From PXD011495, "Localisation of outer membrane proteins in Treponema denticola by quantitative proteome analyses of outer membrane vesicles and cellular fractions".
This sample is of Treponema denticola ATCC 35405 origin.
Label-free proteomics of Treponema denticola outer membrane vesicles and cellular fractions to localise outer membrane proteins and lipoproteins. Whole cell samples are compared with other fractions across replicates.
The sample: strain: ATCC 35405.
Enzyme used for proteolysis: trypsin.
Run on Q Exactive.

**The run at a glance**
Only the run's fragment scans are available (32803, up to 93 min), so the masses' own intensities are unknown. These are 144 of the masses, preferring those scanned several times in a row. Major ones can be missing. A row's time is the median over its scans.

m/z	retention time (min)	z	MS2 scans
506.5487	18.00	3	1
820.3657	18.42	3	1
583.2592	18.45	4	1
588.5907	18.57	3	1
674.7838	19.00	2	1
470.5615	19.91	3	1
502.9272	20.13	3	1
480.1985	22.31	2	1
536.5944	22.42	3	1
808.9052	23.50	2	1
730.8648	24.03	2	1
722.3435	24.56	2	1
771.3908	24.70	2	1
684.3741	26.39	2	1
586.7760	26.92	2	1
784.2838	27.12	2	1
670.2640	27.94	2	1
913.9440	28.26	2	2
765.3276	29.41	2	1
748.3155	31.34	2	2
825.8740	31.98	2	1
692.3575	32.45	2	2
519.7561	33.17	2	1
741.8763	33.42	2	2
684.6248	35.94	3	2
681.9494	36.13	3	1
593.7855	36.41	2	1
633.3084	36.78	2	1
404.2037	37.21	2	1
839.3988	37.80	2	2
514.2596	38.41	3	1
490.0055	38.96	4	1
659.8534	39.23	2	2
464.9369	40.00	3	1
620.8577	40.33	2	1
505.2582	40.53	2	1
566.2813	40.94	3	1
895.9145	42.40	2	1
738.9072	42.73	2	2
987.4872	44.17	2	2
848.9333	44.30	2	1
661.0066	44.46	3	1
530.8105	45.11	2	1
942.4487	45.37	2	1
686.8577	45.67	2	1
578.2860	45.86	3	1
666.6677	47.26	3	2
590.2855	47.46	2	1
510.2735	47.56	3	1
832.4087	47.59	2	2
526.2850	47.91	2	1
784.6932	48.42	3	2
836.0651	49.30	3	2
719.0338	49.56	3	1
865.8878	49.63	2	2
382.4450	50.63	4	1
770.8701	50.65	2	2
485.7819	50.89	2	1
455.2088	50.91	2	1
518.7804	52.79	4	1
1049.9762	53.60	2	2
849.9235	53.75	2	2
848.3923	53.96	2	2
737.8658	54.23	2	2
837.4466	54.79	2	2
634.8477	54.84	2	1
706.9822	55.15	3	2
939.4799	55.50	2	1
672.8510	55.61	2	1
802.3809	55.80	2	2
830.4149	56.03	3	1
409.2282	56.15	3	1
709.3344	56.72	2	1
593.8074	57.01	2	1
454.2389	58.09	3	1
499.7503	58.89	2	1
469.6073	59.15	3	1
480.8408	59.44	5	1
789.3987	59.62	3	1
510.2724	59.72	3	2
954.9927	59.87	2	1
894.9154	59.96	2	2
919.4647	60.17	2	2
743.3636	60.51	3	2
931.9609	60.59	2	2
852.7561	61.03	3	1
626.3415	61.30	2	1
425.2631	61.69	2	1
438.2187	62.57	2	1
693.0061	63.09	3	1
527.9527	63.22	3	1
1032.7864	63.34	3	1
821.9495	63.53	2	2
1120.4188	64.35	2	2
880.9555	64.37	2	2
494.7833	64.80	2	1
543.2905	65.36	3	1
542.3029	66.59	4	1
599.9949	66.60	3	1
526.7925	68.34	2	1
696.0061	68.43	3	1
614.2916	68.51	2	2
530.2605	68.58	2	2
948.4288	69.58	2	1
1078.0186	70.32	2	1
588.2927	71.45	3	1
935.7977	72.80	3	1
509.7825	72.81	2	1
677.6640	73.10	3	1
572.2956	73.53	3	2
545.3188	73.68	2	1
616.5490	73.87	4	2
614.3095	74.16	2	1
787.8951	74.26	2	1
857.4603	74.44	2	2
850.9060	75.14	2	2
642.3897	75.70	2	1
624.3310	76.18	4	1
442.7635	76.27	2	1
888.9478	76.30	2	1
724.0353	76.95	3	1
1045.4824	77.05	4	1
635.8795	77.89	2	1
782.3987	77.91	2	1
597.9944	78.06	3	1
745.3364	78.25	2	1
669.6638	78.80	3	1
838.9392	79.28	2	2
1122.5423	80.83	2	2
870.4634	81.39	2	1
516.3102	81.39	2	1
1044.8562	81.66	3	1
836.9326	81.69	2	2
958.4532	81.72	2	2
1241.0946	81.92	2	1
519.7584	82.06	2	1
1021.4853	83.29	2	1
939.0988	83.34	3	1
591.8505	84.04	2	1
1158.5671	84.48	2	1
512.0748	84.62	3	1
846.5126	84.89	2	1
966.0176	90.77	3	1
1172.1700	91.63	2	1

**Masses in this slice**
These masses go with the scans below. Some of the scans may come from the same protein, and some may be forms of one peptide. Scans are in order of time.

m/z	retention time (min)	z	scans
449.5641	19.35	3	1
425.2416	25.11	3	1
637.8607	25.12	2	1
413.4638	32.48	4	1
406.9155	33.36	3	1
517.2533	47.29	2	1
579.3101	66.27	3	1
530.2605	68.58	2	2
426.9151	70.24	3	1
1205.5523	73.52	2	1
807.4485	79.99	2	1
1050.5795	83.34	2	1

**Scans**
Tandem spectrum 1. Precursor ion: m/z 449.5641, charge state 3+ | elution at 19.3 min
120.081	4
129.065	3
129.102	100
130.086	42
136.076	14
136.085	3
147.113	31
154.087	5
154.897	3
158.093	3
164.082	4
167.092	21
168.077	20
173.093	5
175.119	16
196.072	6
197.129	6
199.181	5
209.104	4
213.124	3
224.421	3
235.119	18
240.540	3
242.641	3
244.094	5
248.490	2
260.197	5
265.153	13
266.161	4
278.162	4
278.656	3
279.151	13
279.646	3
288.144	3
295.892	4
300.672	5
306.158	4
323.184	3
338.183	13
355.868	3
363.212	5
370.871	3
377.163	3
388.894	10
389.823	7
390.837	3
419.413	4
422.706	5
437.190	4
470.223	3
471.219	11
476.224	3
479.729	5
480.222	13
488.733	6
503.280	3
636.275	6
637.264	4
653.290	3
What it could be: unknown

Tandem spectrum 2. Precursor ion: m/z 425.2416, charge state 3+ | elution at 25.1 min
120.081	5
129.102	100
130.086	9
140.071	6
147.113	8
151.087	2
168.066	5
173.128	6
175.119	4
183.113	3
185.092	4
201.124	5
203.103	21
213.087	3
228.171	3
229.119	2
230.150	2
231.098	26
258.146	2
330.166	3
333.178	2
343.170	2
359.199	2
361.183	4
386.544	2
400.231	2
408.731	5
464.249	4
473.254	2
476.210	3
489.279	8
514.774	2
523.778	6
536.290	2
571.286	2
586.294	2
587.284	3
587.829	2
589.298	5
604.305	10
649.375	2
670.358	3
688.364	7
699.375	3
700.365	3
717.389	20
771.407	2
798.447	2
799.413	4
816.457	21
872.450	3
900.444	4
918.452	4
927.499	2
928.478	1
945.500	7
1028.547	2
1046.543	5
What it could be:
* VKTEVLDRGEK: firm, 99%
Ions assigned:
120.081	5	?
129.102	100	y1-H2O+
130.086	9	y1-NH3+
140.071	6	?
147.113	8	y1+
151.087	2	?
168.066	5	?
173.128	6	?
175.119	4	?
183.113	3	?
185.092	4	?
201.124	5	?
203.103	21	?
213.087	3	?
228.171	3	b2+
229.119	2	?
230.150	2	?
231.098	26	?
258.146	2	y2-H2O+
330.166	3	int(TEV)
333.178	2	y3+
343.170	2	int(RGE)
359.199	2	y6++
361.183	4	?
386.544	2	?
400.231	2	?
408.731	5	y7++
464.249	4	y8-H2O++
473.254	2	y8++
476.210	3	?
489.279	8	y4+
514.774	2	y9-H2O++
523.778	6	y9++
536.290	2	?
571.286	2	?
586.294	2	y5-H2O+
587.284	3	y5-NH3+
587.829	2	y10++
589.298	5	?
604.305	10	y5+
649.375	2	?
670.358	3	?
688.364	7	?
699.375	3	y6-H2O+
700.365	3	y6-NH3+
717.389	20	y6+
771.407	2	?
798.447	2	y7-H2O+
799.413	4	?
816.457	21	y7+
872.450	3	?
900.444	4	?
918.452	4	?
927.499	2	?
928.478	1	y8-NH3+
945.500	7	y8+
1028.547	2	y9-H2O+
1046.543	5	y9+

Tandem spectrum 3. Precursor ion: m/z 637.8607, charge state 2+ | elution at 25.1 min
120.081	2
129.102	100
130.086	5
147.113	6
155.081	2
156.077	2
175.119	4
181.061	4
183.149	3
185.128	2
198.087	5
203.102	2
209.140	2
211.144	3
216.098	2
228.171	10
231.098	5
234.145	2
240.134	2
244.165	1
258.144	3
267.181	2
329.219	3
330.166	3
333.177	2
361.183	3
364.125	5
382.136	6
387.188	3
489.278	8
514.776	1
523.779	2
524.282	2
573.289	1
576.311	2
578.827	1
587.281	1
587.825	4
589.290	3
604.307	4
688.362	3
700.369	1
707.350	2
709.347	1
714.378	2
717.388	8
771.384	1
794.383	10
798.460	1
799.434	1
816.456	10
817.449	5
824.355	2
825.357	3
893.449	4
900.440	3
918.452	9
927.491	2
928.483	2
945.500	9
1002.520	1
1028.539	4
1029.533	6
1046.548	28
What it could be:
* VKTEVLDRGEK isolated at M+1: firm, 99%
Ions assigned:
120.081	2	?
129.102	100	y1-H2O+
130.086	5	y1-NH3+
147.113	6	y1+
155.081	2	?
156.077	2	?
175.119	4	?
181.061	4	?
183.149	3	?
185.128	2	?
198.087	5	?
203.102	2	?
209.140	2	?
211.144	3	b2-NH3+
216.098	2	?
228.171	10	b2+
231.098	5	?
234.145	2	?
240.134	2	?
244.165	1	?
258.144	3	y2-H2O+
267.181	2	?
329.219	3	b3+
330.166	3	int(TEV)
333.177	2	y3+
361.183	3	?
364.125	5	?
382.136	6	?
387.188	3	?
489.278	8	y4+
514.776	1	y9-H2O++
523.779	2	y9++
524.282	2	y9++ isotope
573.289	1	?
576.311	2	?
578.827	1	?
587.281	1	y5-NH3+
587.825	4	y10++
589.290	3	?
604.307	4	y5+
688.362	3	?
700.369	1	y6-NH3+
707.350	2	?
709.347	1	?
714.378	2	?
717.388	8	y6+
771.384	1	?
794.383	10	?
798.460	1	?
799.434	1	y7-NH3+
816.456	10	y7+
817.449	5	?
824.355	2	?
825.357	3	?
893.449	4	?
900.440	3	?
918.452	9	?
927.491	2	y8-H2O+
928.483	2	?
945.500	9	y8+
1002.520	1	?
1028.539	4	y9-H2O+
1029.533	6	?
1046.548	28	y9+

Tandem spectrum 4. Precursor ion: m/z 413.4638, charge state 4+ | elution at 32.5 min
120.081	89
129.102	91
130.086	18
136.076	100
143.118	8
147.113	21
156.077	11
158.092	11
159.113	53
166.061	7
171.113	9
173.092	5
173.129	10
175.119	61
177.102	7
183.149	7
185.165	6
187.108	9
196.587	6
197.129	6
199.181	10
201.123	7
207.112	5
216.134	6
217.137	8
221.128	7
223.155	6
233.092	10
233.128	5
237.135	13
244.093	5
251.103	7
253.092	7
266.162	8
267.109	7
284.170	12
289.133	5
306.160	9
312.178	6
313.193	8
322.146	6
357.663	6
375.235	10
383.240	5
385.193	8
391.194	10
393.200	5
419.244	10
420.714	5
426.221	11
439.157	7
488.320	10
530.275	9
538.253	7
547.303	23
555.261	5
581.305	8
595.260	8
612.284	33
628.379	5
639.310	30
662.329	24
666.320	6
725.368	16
What it could be:
* FKDHDAVILGENHR: firm, 99%
Ions assigned:
120.081	89	imm(F)
129.102	91	?
130.086	18	?
136.076	100	?
143.118	8	?
147.113	21	?
156.077	11	?
158.092	11	y1-NH3+
159.113	53	?
166.061	7	?
171.113	9	?
173.092	5	?
173.129	10	?
175.119	61	y1+
177.102	7	?
183.149	7	?
185.165	6	?
187.108	9	?
196.587	6	?
197.129	6	?
199.181	10	?
201.123	7	?
207.112	5	?
216.134	6	?
217.137	8	?
221.128	7	?
223.155	6	?
233.092	10	?
233.128	5	?
237.135	13	?
244.093	5	?
251.103	7	?
253.092	7	?
266.162	8	?
267.109	7	?
284.170	12	?
289.133	5	?
306.160	9	?
312.178	6	y2+
313.193	8	?
322.146	6	b5++
357.663	6	b6++
375.235	10	?
383.240	5	?
385.193	8	?
391.194	10	b3+
393.200	5	?
419.244	10	?
420.714	5	?
426.221	11	y3+
439.157	7	int(DHDA)
488.320	10	?
530.275	9	?
538.253	7	?
547.303	23	?
555.261	5	y4+
581.305	8	?
595.260	8	y5-NH3+
612.284	33	y5+
628.379	5	?
639.310	30	?
662.329	24	?
666.320	6	?
725.368	16	y6+

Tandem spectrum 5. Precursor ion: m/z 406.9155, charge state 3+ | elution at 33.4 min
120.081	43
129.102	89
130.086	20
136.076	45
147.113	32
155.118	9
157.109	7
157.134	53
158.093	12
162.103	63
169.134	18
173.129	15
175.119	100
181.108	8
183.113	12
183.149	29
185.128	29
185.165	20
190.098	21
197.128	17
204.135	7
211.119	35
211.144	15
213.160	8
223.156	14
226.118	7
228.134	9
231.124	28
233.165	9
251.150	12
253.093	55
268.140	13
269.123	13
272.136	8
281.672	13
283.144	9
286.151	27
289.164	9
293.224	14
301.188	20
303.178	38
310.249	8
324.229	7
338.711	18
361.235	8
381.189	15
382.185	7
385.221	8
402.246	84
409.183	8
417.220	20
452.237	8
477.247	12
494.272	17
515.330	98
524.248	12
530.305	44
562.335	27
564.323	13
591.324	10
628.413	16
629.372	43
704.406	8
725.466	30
What it could be:
* IKHDPLLVQR: firm, 99%
Ions assigned:
120.081	43	?
129.102	89	?
130.086	20	?
136.076	45	?
147.113	32	?
155.118	9	?
157.109	7	y1-H2O+
157.134	53	?
158.093	12	y1-NH3+
162.103	63	?
169.134	18	?
173.129	15	?
175.119	100	y1+
181.108	8	?
183.113	12	?
183.149	29	?
185.128	29	?
185.165	20	?
190.098	21	?
197.128	17	?
204.135	7	?
211.119	35	?
211.144	15	?
213.160	8	?
223.156	14	?
226.118	7	?
228.134	9	?
231.124	28	?
233.165	9	?
251.150	12	?
253.093	55	?
268.140	13	?
269.123	13	?
272.136	8	?
281.672	13	?
283.144	9	?
286.151	27	y2-NH3+
289.164	9	?
293.224	14	?
301.188	20	?
303.178	38	y2+
310.249	8	?
324.229	7	int(PLL)
338.711	18	?
361.235	8	b3-H2O+
381.189	15	int(KHD)
382.185	7	?
385.221	8	y3-NH3+
402.246	84	y3+
409.183	8	?
417.220	20	?
452.237	8	?
477.247	12	b4-NH3+
494.272	17	b4+
515.330	98	y4+
524.248	12	?
530.305	44	?
562.335	27	?
564.323	13	?
591.324	10	b5+
628.413	16	y5+
629.372	43	?
704.406	8	b6+
725.466	30	y6+

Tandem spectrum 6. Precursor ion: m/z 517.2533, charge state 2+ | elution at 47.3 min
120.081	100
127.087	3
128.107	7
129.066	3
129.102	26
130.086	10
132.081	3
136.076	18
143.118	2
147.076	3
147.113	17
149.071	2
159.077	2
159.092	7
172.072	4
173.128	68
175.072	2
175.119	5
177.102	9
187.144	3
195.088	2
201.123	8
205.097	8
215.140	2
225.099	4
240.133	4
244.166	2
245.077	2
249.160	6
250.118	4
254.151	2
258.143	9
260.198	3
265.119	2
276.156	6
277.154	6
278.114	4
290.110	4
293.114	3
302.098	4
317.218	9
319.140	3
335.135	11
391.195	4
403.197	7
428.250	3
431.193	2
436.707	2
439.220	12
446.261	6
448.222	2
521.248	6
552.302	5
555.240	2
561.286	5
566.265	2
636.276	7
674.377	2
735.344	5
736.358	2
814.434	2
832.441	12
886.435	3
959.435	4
What it could be:
* FGNYLYEK: firm, 99%
Ions assigned:
120.081	100	imm(F)
127.087	3	?
128.107	7	?
129.066	3	?
129.102	26	y1-H2O+
130.086	10	y1-NH3+
132.081	3	?
136.076	18	imm(Y)
143.118	2	?
147.076	3	?
147.113	17	y1+
149.071	2	?
159.077	2	?
159.092	7	?
172.072	4	int(GN)
173.128	68	?
175.072	2	?
175.119	5	?
177.102	9	a2+
187.144	3	?
195.088	2	?
201.123	8	?
205.097	8	b2+
215.140	2	?
225.099	4	?
240.133	4	?
244.166	2	?
245.077	2	?
249.160	6	int(YL-CO)
250.118	4	int(NY-CO)
254.151	2	?
258.143	9	y2-H2O+
260.198	3	?
265.119	2	int(YE-CO)
276.156	6	y2+
277.154	6	int(YL)
278.114	4	int(NY)
290.110	4	?
293.114	3	int(YE)
302.098	4	?
317.218	9	?
319.140	3	b3+
335.135	11	int(GNY)
391.195	4	int(NYL)
403.197	7	?
428.250	3	?
431.193	2	?
436.707	2	?
439.220	12	y3+
446.261	6	?
448.222	2	int(GNYL)
521.248	6	?
552.302	5	y4+
555.240	2	?
561.286	5	?
566.265	2	?
636.276	7	?
674.377	2	?
735.344	5	?
736.358	2	?
814.434	2	?
832.441	12	?
886.435	3	y7+
959.435	4	?
Probably mixed in: SIGTIDEGLK (2+), giving b2+ 201.123, y2+ 260.198, y3+ 317.218, y4+ 446.261, y5+ 561.286, y6+ 674.377, y8+ 832.441

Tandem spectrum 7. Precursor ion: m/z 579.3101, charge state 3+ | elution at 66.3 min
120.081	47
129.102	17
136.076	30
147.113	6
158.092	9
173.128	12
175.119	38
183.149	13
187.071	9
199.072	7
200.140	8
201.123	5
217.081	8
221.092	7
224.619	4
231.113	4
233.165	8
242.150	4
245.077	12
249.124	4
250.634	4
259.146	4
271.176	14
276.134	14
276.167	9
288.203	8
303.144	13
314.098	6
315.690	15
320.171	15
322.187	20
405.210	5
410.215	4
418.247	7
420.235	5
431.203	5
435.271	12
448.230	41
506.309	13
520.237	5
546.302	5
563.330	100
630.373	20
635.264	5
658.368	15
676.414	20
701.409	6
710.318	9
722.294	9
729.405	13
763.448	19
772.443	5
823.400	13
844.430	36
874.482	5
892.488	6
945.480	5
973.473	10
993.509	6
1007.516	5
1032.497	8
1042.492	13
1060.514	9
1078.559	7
What it could be:
* YRQPIADESLGAFIR: firm, 99%
Ions assigned:
120.081	47	imm(F)
129.102	17	?
136.076	30	imm(Y)
147.113	6	?
158.092	9	y1-NH3+
173.128	12	int(SL-CO)
175.119	38	y1+
183.149	13	?
187.071	9	int(AD)
199.072	7	int(ES-H2O)
200.140	8	?
201.123	5	int(SL)
217.081	8	int(ES)
221.092	7	?
224.619	4	b3++
231.113	4	?
233.165	8	?
242.150	4	int(LGA)
245.077	12	int(DE)
249.124	4	?
250.634	4	?
259.146	4	?
271.176	14	y2-NH3+
276.134	14	int(GAF)
276.167	9	?
288.203	8	y2+
303.144	13	b2-NH3+
314.098	6	?
315.690	15	?
320.171	15	b2+
322.187	20	?
405.210	5	?
410.215	4	?
418.247	7	y3-NH3+
420.235	5	a3+
431.203	5	b3-NH3+
435.271	12	y3+
448.230	41	b3+
506.309	13	y4+
520.237	5	?
546.302	5	y5-NH3+
563.330	100	y5+
630.373	20	a5+
635.264	5	?
658.368	15	b5+
676.414	20	y6+
701.409	6	a6+
710.318	9	?
722.294	9	?
729.405	13	b6+
763.448	19	y7+
772.443	5	?
823.400	13	?
844.430	36	b7+
874.482	5	y8-H2O+
892.488	6	y8+
945.480	5	a8+
973.473	10	b8+
993.509	6	?
1007.516	5	y9+
1032.497	8	?
1042.492	13	b9-H2O+
1060.514	9	b9+
1078.559	7	y10+

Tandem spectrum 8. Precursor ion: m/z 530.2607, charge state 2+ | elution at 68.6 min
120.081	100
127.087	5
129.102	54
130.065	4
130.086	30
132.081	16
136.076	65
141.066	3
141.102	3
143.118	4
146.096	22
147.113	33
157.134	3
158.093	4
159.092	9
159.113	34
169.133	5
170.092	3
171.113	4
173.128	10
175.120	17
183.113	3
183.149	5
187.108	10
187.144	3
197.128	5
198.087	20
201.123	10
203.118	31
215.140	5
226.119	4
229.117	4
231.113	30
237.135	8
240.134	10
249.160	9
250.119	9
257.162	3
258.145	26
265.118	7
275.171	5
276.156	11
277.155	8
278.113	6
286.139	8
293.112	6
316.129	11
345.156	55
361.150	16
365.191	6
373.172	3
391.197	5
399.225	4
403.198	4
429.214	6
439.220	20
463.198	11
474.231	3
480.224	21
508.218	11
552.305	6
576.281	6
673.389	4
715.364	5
Relative to scan 6, this peptide measures about 26.01 Da heavier. Recurring here: scan 6's y1+, y2+, y3+ and y4+. Moved by the same mass: scan 6's b2+ to 231.113, b3+ to 345.156.
What it could be:
* [Delta:H(2)C(2)]-FGNYLYEK: good, 90%
Ions assigned:
120.081	100	imm(F)
127.087	5	?
129.102	54	y1-H2O+
130.065	4	?
130.086	30	y1-NH3+
132.081	16	?
136.076	65	imm(Y)
141.066	3	?
141.102	3	?
143.118	4	?
146.096	22	a1+
147.113	33	y1+
157.134	3	?
158.093	4	?
159.092	9	?
159.113	34	?
169.133	5	?
170.092	3	?
171.113	4	?
173.128	10	?
175.120	17	?
183.113	3	?
183.149	5	?
187.108	10	?
187.144	3	?
197.128	5	?
198.087	20	?
201.123	10	?
203.118	31	a2+
215.140	5	?
226.119	4	?
229.117	4	?
231.113	30	b2+
237.135	8	?
240.134	10	?
249.160	9	int(YL-CO)
250.119	9	int(NY-CO)
257.162	3	?
258.145	26	y2-H2O+
265.118	7	int(YE-CO)
275.171	5	?
276.156	11	y2+
277.155	8	int(YL)
278.113	6	int(NY)
286.139	8	?
293.112	6	int(YE)
316.129	11	?
345.156	55	b3+
361.150	16	?
365.191	6	?
373.172	3	?
391.197	5	int(NYL)
399.225	4	?
403.198	4	?
429.214	6	?
439.220	20	y3+
463.198	11	?
474.231	3	?
480.224	21	a4+
508.218	11	b4+
552.305	6	y4+
576.281	6	?
673.389	4	?
715.364	5	y5+

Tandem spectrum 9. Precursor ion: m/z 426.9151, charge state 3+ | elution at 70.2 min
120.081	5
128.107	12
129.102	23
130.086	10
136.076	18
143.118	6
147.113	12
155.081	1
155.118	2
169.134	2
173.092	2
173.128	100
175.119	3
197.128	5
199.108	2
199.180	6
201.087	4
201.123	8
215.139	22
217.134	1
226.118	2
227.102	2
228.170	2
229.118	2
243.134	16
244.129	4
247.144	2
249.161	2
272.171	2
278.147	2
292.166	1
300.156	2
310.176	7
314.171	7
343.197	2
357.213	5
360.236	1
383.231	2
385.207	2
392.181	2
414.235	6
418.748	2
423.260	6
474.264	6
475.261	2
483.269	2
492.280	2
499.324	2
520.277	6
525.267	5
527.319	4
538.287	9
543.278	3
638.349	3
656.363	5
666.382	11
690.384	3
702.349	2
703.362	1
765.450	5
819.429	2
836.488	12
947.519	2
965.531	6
What it could be:
* SIIEAVKDLYK: firm, 99%
Ions assigned:
120.081	5	?
128.107	12	?
129.102	23	y1-H2O+
130.086	10	y1-NH3+
136.076	18	imm(Y)
143.118	6	?
147.113	12	y1+
155.081	1	?
155.118	2	?
169.134	2	?
173.092	2	int(EA-CO)
173.128	100	a2+
175.119	3	?
197.128	5	?
199.108	2	?
199.180	6	?
201.087	4	int(EA)
201.123	8	b2+
215.139	22	int(IE-CO)
217.134	1	?
226.118	2	?
227.102	2	?
228.170	2	int(VK)
229.118	2	int(DL)
243.134	16	int(IE)
244.129	4	int(KD)
247.144	2	?
249.161	2	?
272.171	2	?
278.147	2	?
292.166	1	y2-H2O+
300.156	2	int(EAV)
310.176	7	y2+
314.171	7	int(IEA)
343.197	2	int(VKD)
357.213	5	int(KDL)
360.236	1	?
383.231	2	y6++
385.207	2	?
392.181	2	int(DLY)
414.235	6	int(AVKD)
418.748	2	y7++
423.260	6	y3+
474.264	6	y8-H2O++
475.261	2	?
483.269	2	y8++
492.280	2	?
499.324	2	?
520.277	6	y4-H2O+
525.267	5	?
527.319	4	?
538.287	9	y4+
543.278	3	?
638.349	3	?
656.363	5	?
666.382	11	y5+
690.384	3	?
702.349	2	?
703.362	1	?
765.450	5	y6+
819.429	2	?
836.488	12	y7+
947.519	2	y8-H2O+
965.531	6	y8+

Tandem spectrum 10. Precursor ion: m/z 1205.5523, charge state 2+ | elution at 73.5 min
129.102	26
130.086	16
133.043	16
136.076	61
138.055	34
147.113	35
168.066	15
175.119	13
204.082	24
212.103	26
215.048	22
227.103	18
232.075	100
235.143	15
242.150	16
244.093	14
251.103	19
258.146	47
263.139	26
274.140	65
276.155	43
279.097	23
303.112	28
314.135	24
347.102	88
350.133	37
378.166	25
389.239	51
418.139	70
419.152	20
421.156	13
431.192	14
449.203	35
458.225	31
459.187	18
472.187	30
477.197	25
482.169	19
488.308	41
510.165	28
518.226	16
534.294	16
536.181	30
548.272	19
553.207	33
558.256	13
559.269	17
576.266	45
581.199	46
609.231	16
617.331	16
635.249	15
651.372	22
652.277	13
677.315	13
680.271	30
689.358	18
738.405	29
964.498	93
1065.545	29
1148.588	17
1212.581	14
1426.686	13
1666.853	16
What it could be:
* AC[Carbamidomethyl]ADYVLQNYM[Oxidation]TPESYVIEK: firm, 99%
Ions assigned:
129.102	26	y1-H2O+
130.086	16	y1-NH3+
133.043	16	imm(C(cam))
136.076	61	imm(Y)
138.055	34	?
147.113	35	y1+
168.066	15	?
175.119	13	?
204.082	24	a2+
212.103	26	?
215.048	22	?
227.103	18	int(PE)
232.075	100	b2+
235.143	15	int(YV-CO)
242.150	16	int(LQ)
244.093	14	?
251.103	19	int(SY)
258.146	47	y2-H2O+
263.139	26	int(YV)
274.140	65	?
276.155	43	y2+
279.097	23	int(DY)
303.112	28	b3+
314.135	24	int(PES)
347.102	88	int(C[Carbamidomethyl]AD)
350.133	37	int(ADY)
378.166	25	int(DYV)
389.239	51	y3+
418.139	70	b4+
419.152	20	?
421.156	13	?
431.192	14	?
449.203	35	int(ADYV)
458.225	31	?
459.187	18	?
472.187	30	?
477.197	25	int(PESY)
482.169	19	?
488.308	41	y4+
510.165	28	int(C[Carbamidomethyl]ADY)
518.226	16	?
534.294	16	?
536.181	30	?
548.272	19	?
553.207	33	a5+
558.256	13	?
559.269	17	?
576.266	45	int(PESYV)
581.199	46	b5+
609.231	16	?
617.331	16	?
635.249	15	?
651.372	22	y5+
652.277	13	a6+
677.315	13	?
680.271	30	b6+
689.358	18	?
738.405	29	y6+
964.498	93	y8+
1065.545	29	y9+
1148.588	17	y10-CH4SO+
1212.581	14	y10+
1426.686	13	?
1666.853	16	?

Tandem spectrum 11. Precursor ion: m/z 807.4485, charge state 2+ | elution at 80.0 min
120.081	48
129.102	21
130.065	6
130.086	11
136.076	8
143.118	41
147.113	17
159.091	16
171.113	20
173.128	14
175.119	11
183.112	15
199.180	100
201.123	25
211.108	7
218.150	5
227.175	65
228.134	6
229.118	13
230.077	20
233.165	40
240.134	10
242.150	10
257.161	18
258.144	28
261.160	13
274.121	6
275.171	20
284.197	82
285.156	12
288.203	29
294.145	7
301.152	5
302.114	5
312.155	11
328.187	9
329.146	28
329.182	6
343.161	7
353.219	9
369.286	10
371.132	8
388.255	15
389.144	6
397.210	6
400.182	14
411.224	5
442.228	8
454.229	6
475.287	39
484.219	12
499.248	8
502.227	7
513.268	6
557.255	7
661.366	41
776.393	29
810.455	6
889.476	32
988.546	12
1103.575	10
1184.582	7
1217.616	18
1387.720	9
What it could be:
* ILGINDVLDWSLQK: firm, 99%
Ions assigned:
120.081	48	?
129.102	21	y1-H2O+
130.065	6	?
130.086	11	y1-NH3+
136.076	8	?
143.118	41	int(LG-CO)
147.113	17	y1+
159.091	16	imm(W)
171.113	20	int(LG)
173.128	14	int(SL-CO)
175.119	11	?
183.112	15	int(SL-H2O)
199.180	100	a2+
201.123	25	int(SL)
211.108	7	?
218.150	5	?
227.175	65	b2+
228.134	6	int(IN)
229.118	13	int(LD)
230.077	20	int(ND)
233.165	40	?
240.134	10	?
242.150	10	int(LQ)
257.161	18	y2-H2O+
258.144	28	y2-NH3+
261.160	13	?
274.121	6	?
275.171	20	y2+
284.197	82	b3+
285.156	12	int(GIN)
288.203	29	?
294.145	7	?
301.152	5	?
302.114	5	int(DW)
312.155	11	?
328.187	9	int(DVL)
329.146	28	int(NDV)
329.182	6	int(SLQ)
343.161	7	int(IND)
353.219	9	?
369.286	10	?
371.132	8	int(DWS-H2O)
388.255	15	y3+
389.144	6	int(DWS)
397.210	6	?
400.182	14	int(GIND)
411.224	5	?
442.228	8	int(INDV)
454.229	6	?
475.287	39	y4+
484.219	12	?
499.248	8	?
502.227	7	int(LDWS)
513.268	6	?
557.255	7	?
661.366	41	y5+
776.393	29	y6+
810.455	6	?
889.476	32	y7+
988.546	12	y8+
1103.575	10	y9+
1184.582	7	?
1217.616	18	y10+
1387.720	9	y12+

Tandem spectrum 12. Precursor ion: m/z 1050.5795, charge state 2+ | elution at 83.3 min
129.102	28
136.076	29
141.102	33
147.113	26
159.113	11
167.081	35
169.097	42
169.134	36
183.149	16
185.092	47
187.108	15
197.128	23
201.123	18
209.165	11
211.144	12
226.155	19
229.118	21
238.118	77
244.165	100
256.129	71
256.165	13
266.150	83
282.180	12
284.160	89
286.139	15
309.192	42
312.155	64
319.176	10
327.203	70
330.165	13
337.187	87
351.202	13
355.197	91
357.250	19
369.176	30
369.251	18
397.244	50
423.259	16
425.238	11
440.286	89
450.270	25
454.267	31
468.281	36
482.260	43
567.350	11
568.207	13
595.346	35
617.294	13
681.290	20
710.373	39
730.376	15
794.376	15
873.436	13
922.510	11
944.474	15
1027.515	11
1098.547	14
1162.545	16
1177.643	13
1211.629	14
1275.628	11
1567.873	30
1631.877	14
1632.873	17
What it could be:
* APSVLPVDGIIDYAM[Oxidation]ALLPK isolated at M+1: good, 90%
Ions assigned:
129.102	28	y1-H2O+
136.076	29	imm(Y)
141.102	33	a2+
147.113	26	y1+
159.113	11	?
167.081	35	?
169.097	42	b2+
169.134	36	?
183.149	16	?
185.092	47	?
187.108	15	?
197.128	23	?
201.123	18	?
209.165	11	?
211.144	12	?
226.155	19	y2-H2O+
229.118	21	?
238.118	77	b3-H2O+
244.165	100	y2+
256.129	71	b3+
256.165	13	?
266.150	83	int(PSV-H2O)
282.180	12	?
284.160	89	int(PSV)
286.139	15	int(DGI)
309.192	42	?
312.155	64	int(PVD)
319.176	10	?
327.203	70	a4+
330.165	13	?
337.187	87	b4-H2O+
351.202	13	?
355.197	91	b4+
357.250	19	y3+
369.176	30	int(PVDG)
369.251	18	?
397.244	50	int(PSVL)
423.259	16	?
425.238	11	int(LPVD)
440.286	89	a5+
450.270	25	b5-H2O+
454.267	31	?
468.281	36	b5+
482.260	43	int(PVDGI)
567.350	11	?
568.207	13	?
595.346	35	int(PVDGII)
617.294	13	?
681.290	20	?
710.373	39	?
730.376	15	?
794.376	15	?
873.436	13	?
922.510	11	y8+
944.474	15	?
1027.515	11	?
1098.547	14	?
1162.545	16	?
1177.643	13	b12+
1211.629	14	?
1275.628	11	?
1567.873	30	y15-CH4SO+
1631.877	14	y15+
1632.873	17	y15+ isotope

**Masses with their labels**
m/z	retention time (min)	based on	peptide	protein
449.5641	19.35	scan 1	unassigned	-
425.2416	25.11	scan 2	VKTEVLDRGEK	Haem-binding uptake Tiki superfamily ChaN domain-containing protein (Q73N65)
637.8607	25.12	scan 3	VKTEVLDRGEK isolated at M+1	Haem-binding uptake Tiki superfamily ChaN domain-containing protein (Q73N65)
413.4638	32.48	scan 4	FKDHDAVILGENHR	Haem-binding uptake Tiki superfamily ChaN domain-containing protein (Q73N65)
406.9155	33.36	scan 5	IKHDPLLVQR	Haem-binding uptake Tiki superfamily ChaN domain-containing protein (Q73N65)
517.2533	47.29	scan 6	FGNYLYEK	Haem-binding uptake Tiki superfamily ChaN domain-containing protein (Q73N65)
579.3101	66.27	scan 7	YRQPIADESLGAFIR	Haem-binding uptake Tiki superfamily ChaN domain-containing protein (Q73N65)
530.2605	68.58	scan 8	[Delta:H(2)C(2)]-FGNYLYEK	Haem-binding uptake Tiki superfamily ChaN domain-containing protein (Q73N65)
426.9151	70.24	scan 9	SIIEAVKDLYK	Haem-binding uptake Tiki superfamily ChaN domain-containing protein (Q73N65)
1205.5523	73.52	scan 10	AC[Carbamidomethyl]ADYVLQNYM[Oxidation]TPESYVIEK	Haem-binding uptake Tiki superfamily ChaN domain-containing protein (Q73N65)
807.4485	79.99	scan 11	ILGINDVLDWSLQK	Haem-binding uptake Tiki superfamily ChaN domain-containing protein (Q73N65)
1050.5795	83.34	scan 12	APSVLPVDGIIDYAM[Oxidation]ALLPK isolated at M+1	Haem-binding uptake Tiki superfamily ChaN domain-containing protein (Q73N65)

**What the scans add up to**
- Scans 2, 3, 4, 5, 6, 7, 8, 9, 10, 11 and 12: 9 peptides of Haem-binding uptake Tiki superfamily ChaN domain-containing protein (TDE_1290, Q73N65). These scans cover residues 22-65, 147-160, 187-197, 211-225, 231-238, 260-279 and 379-389 of its 389 residues.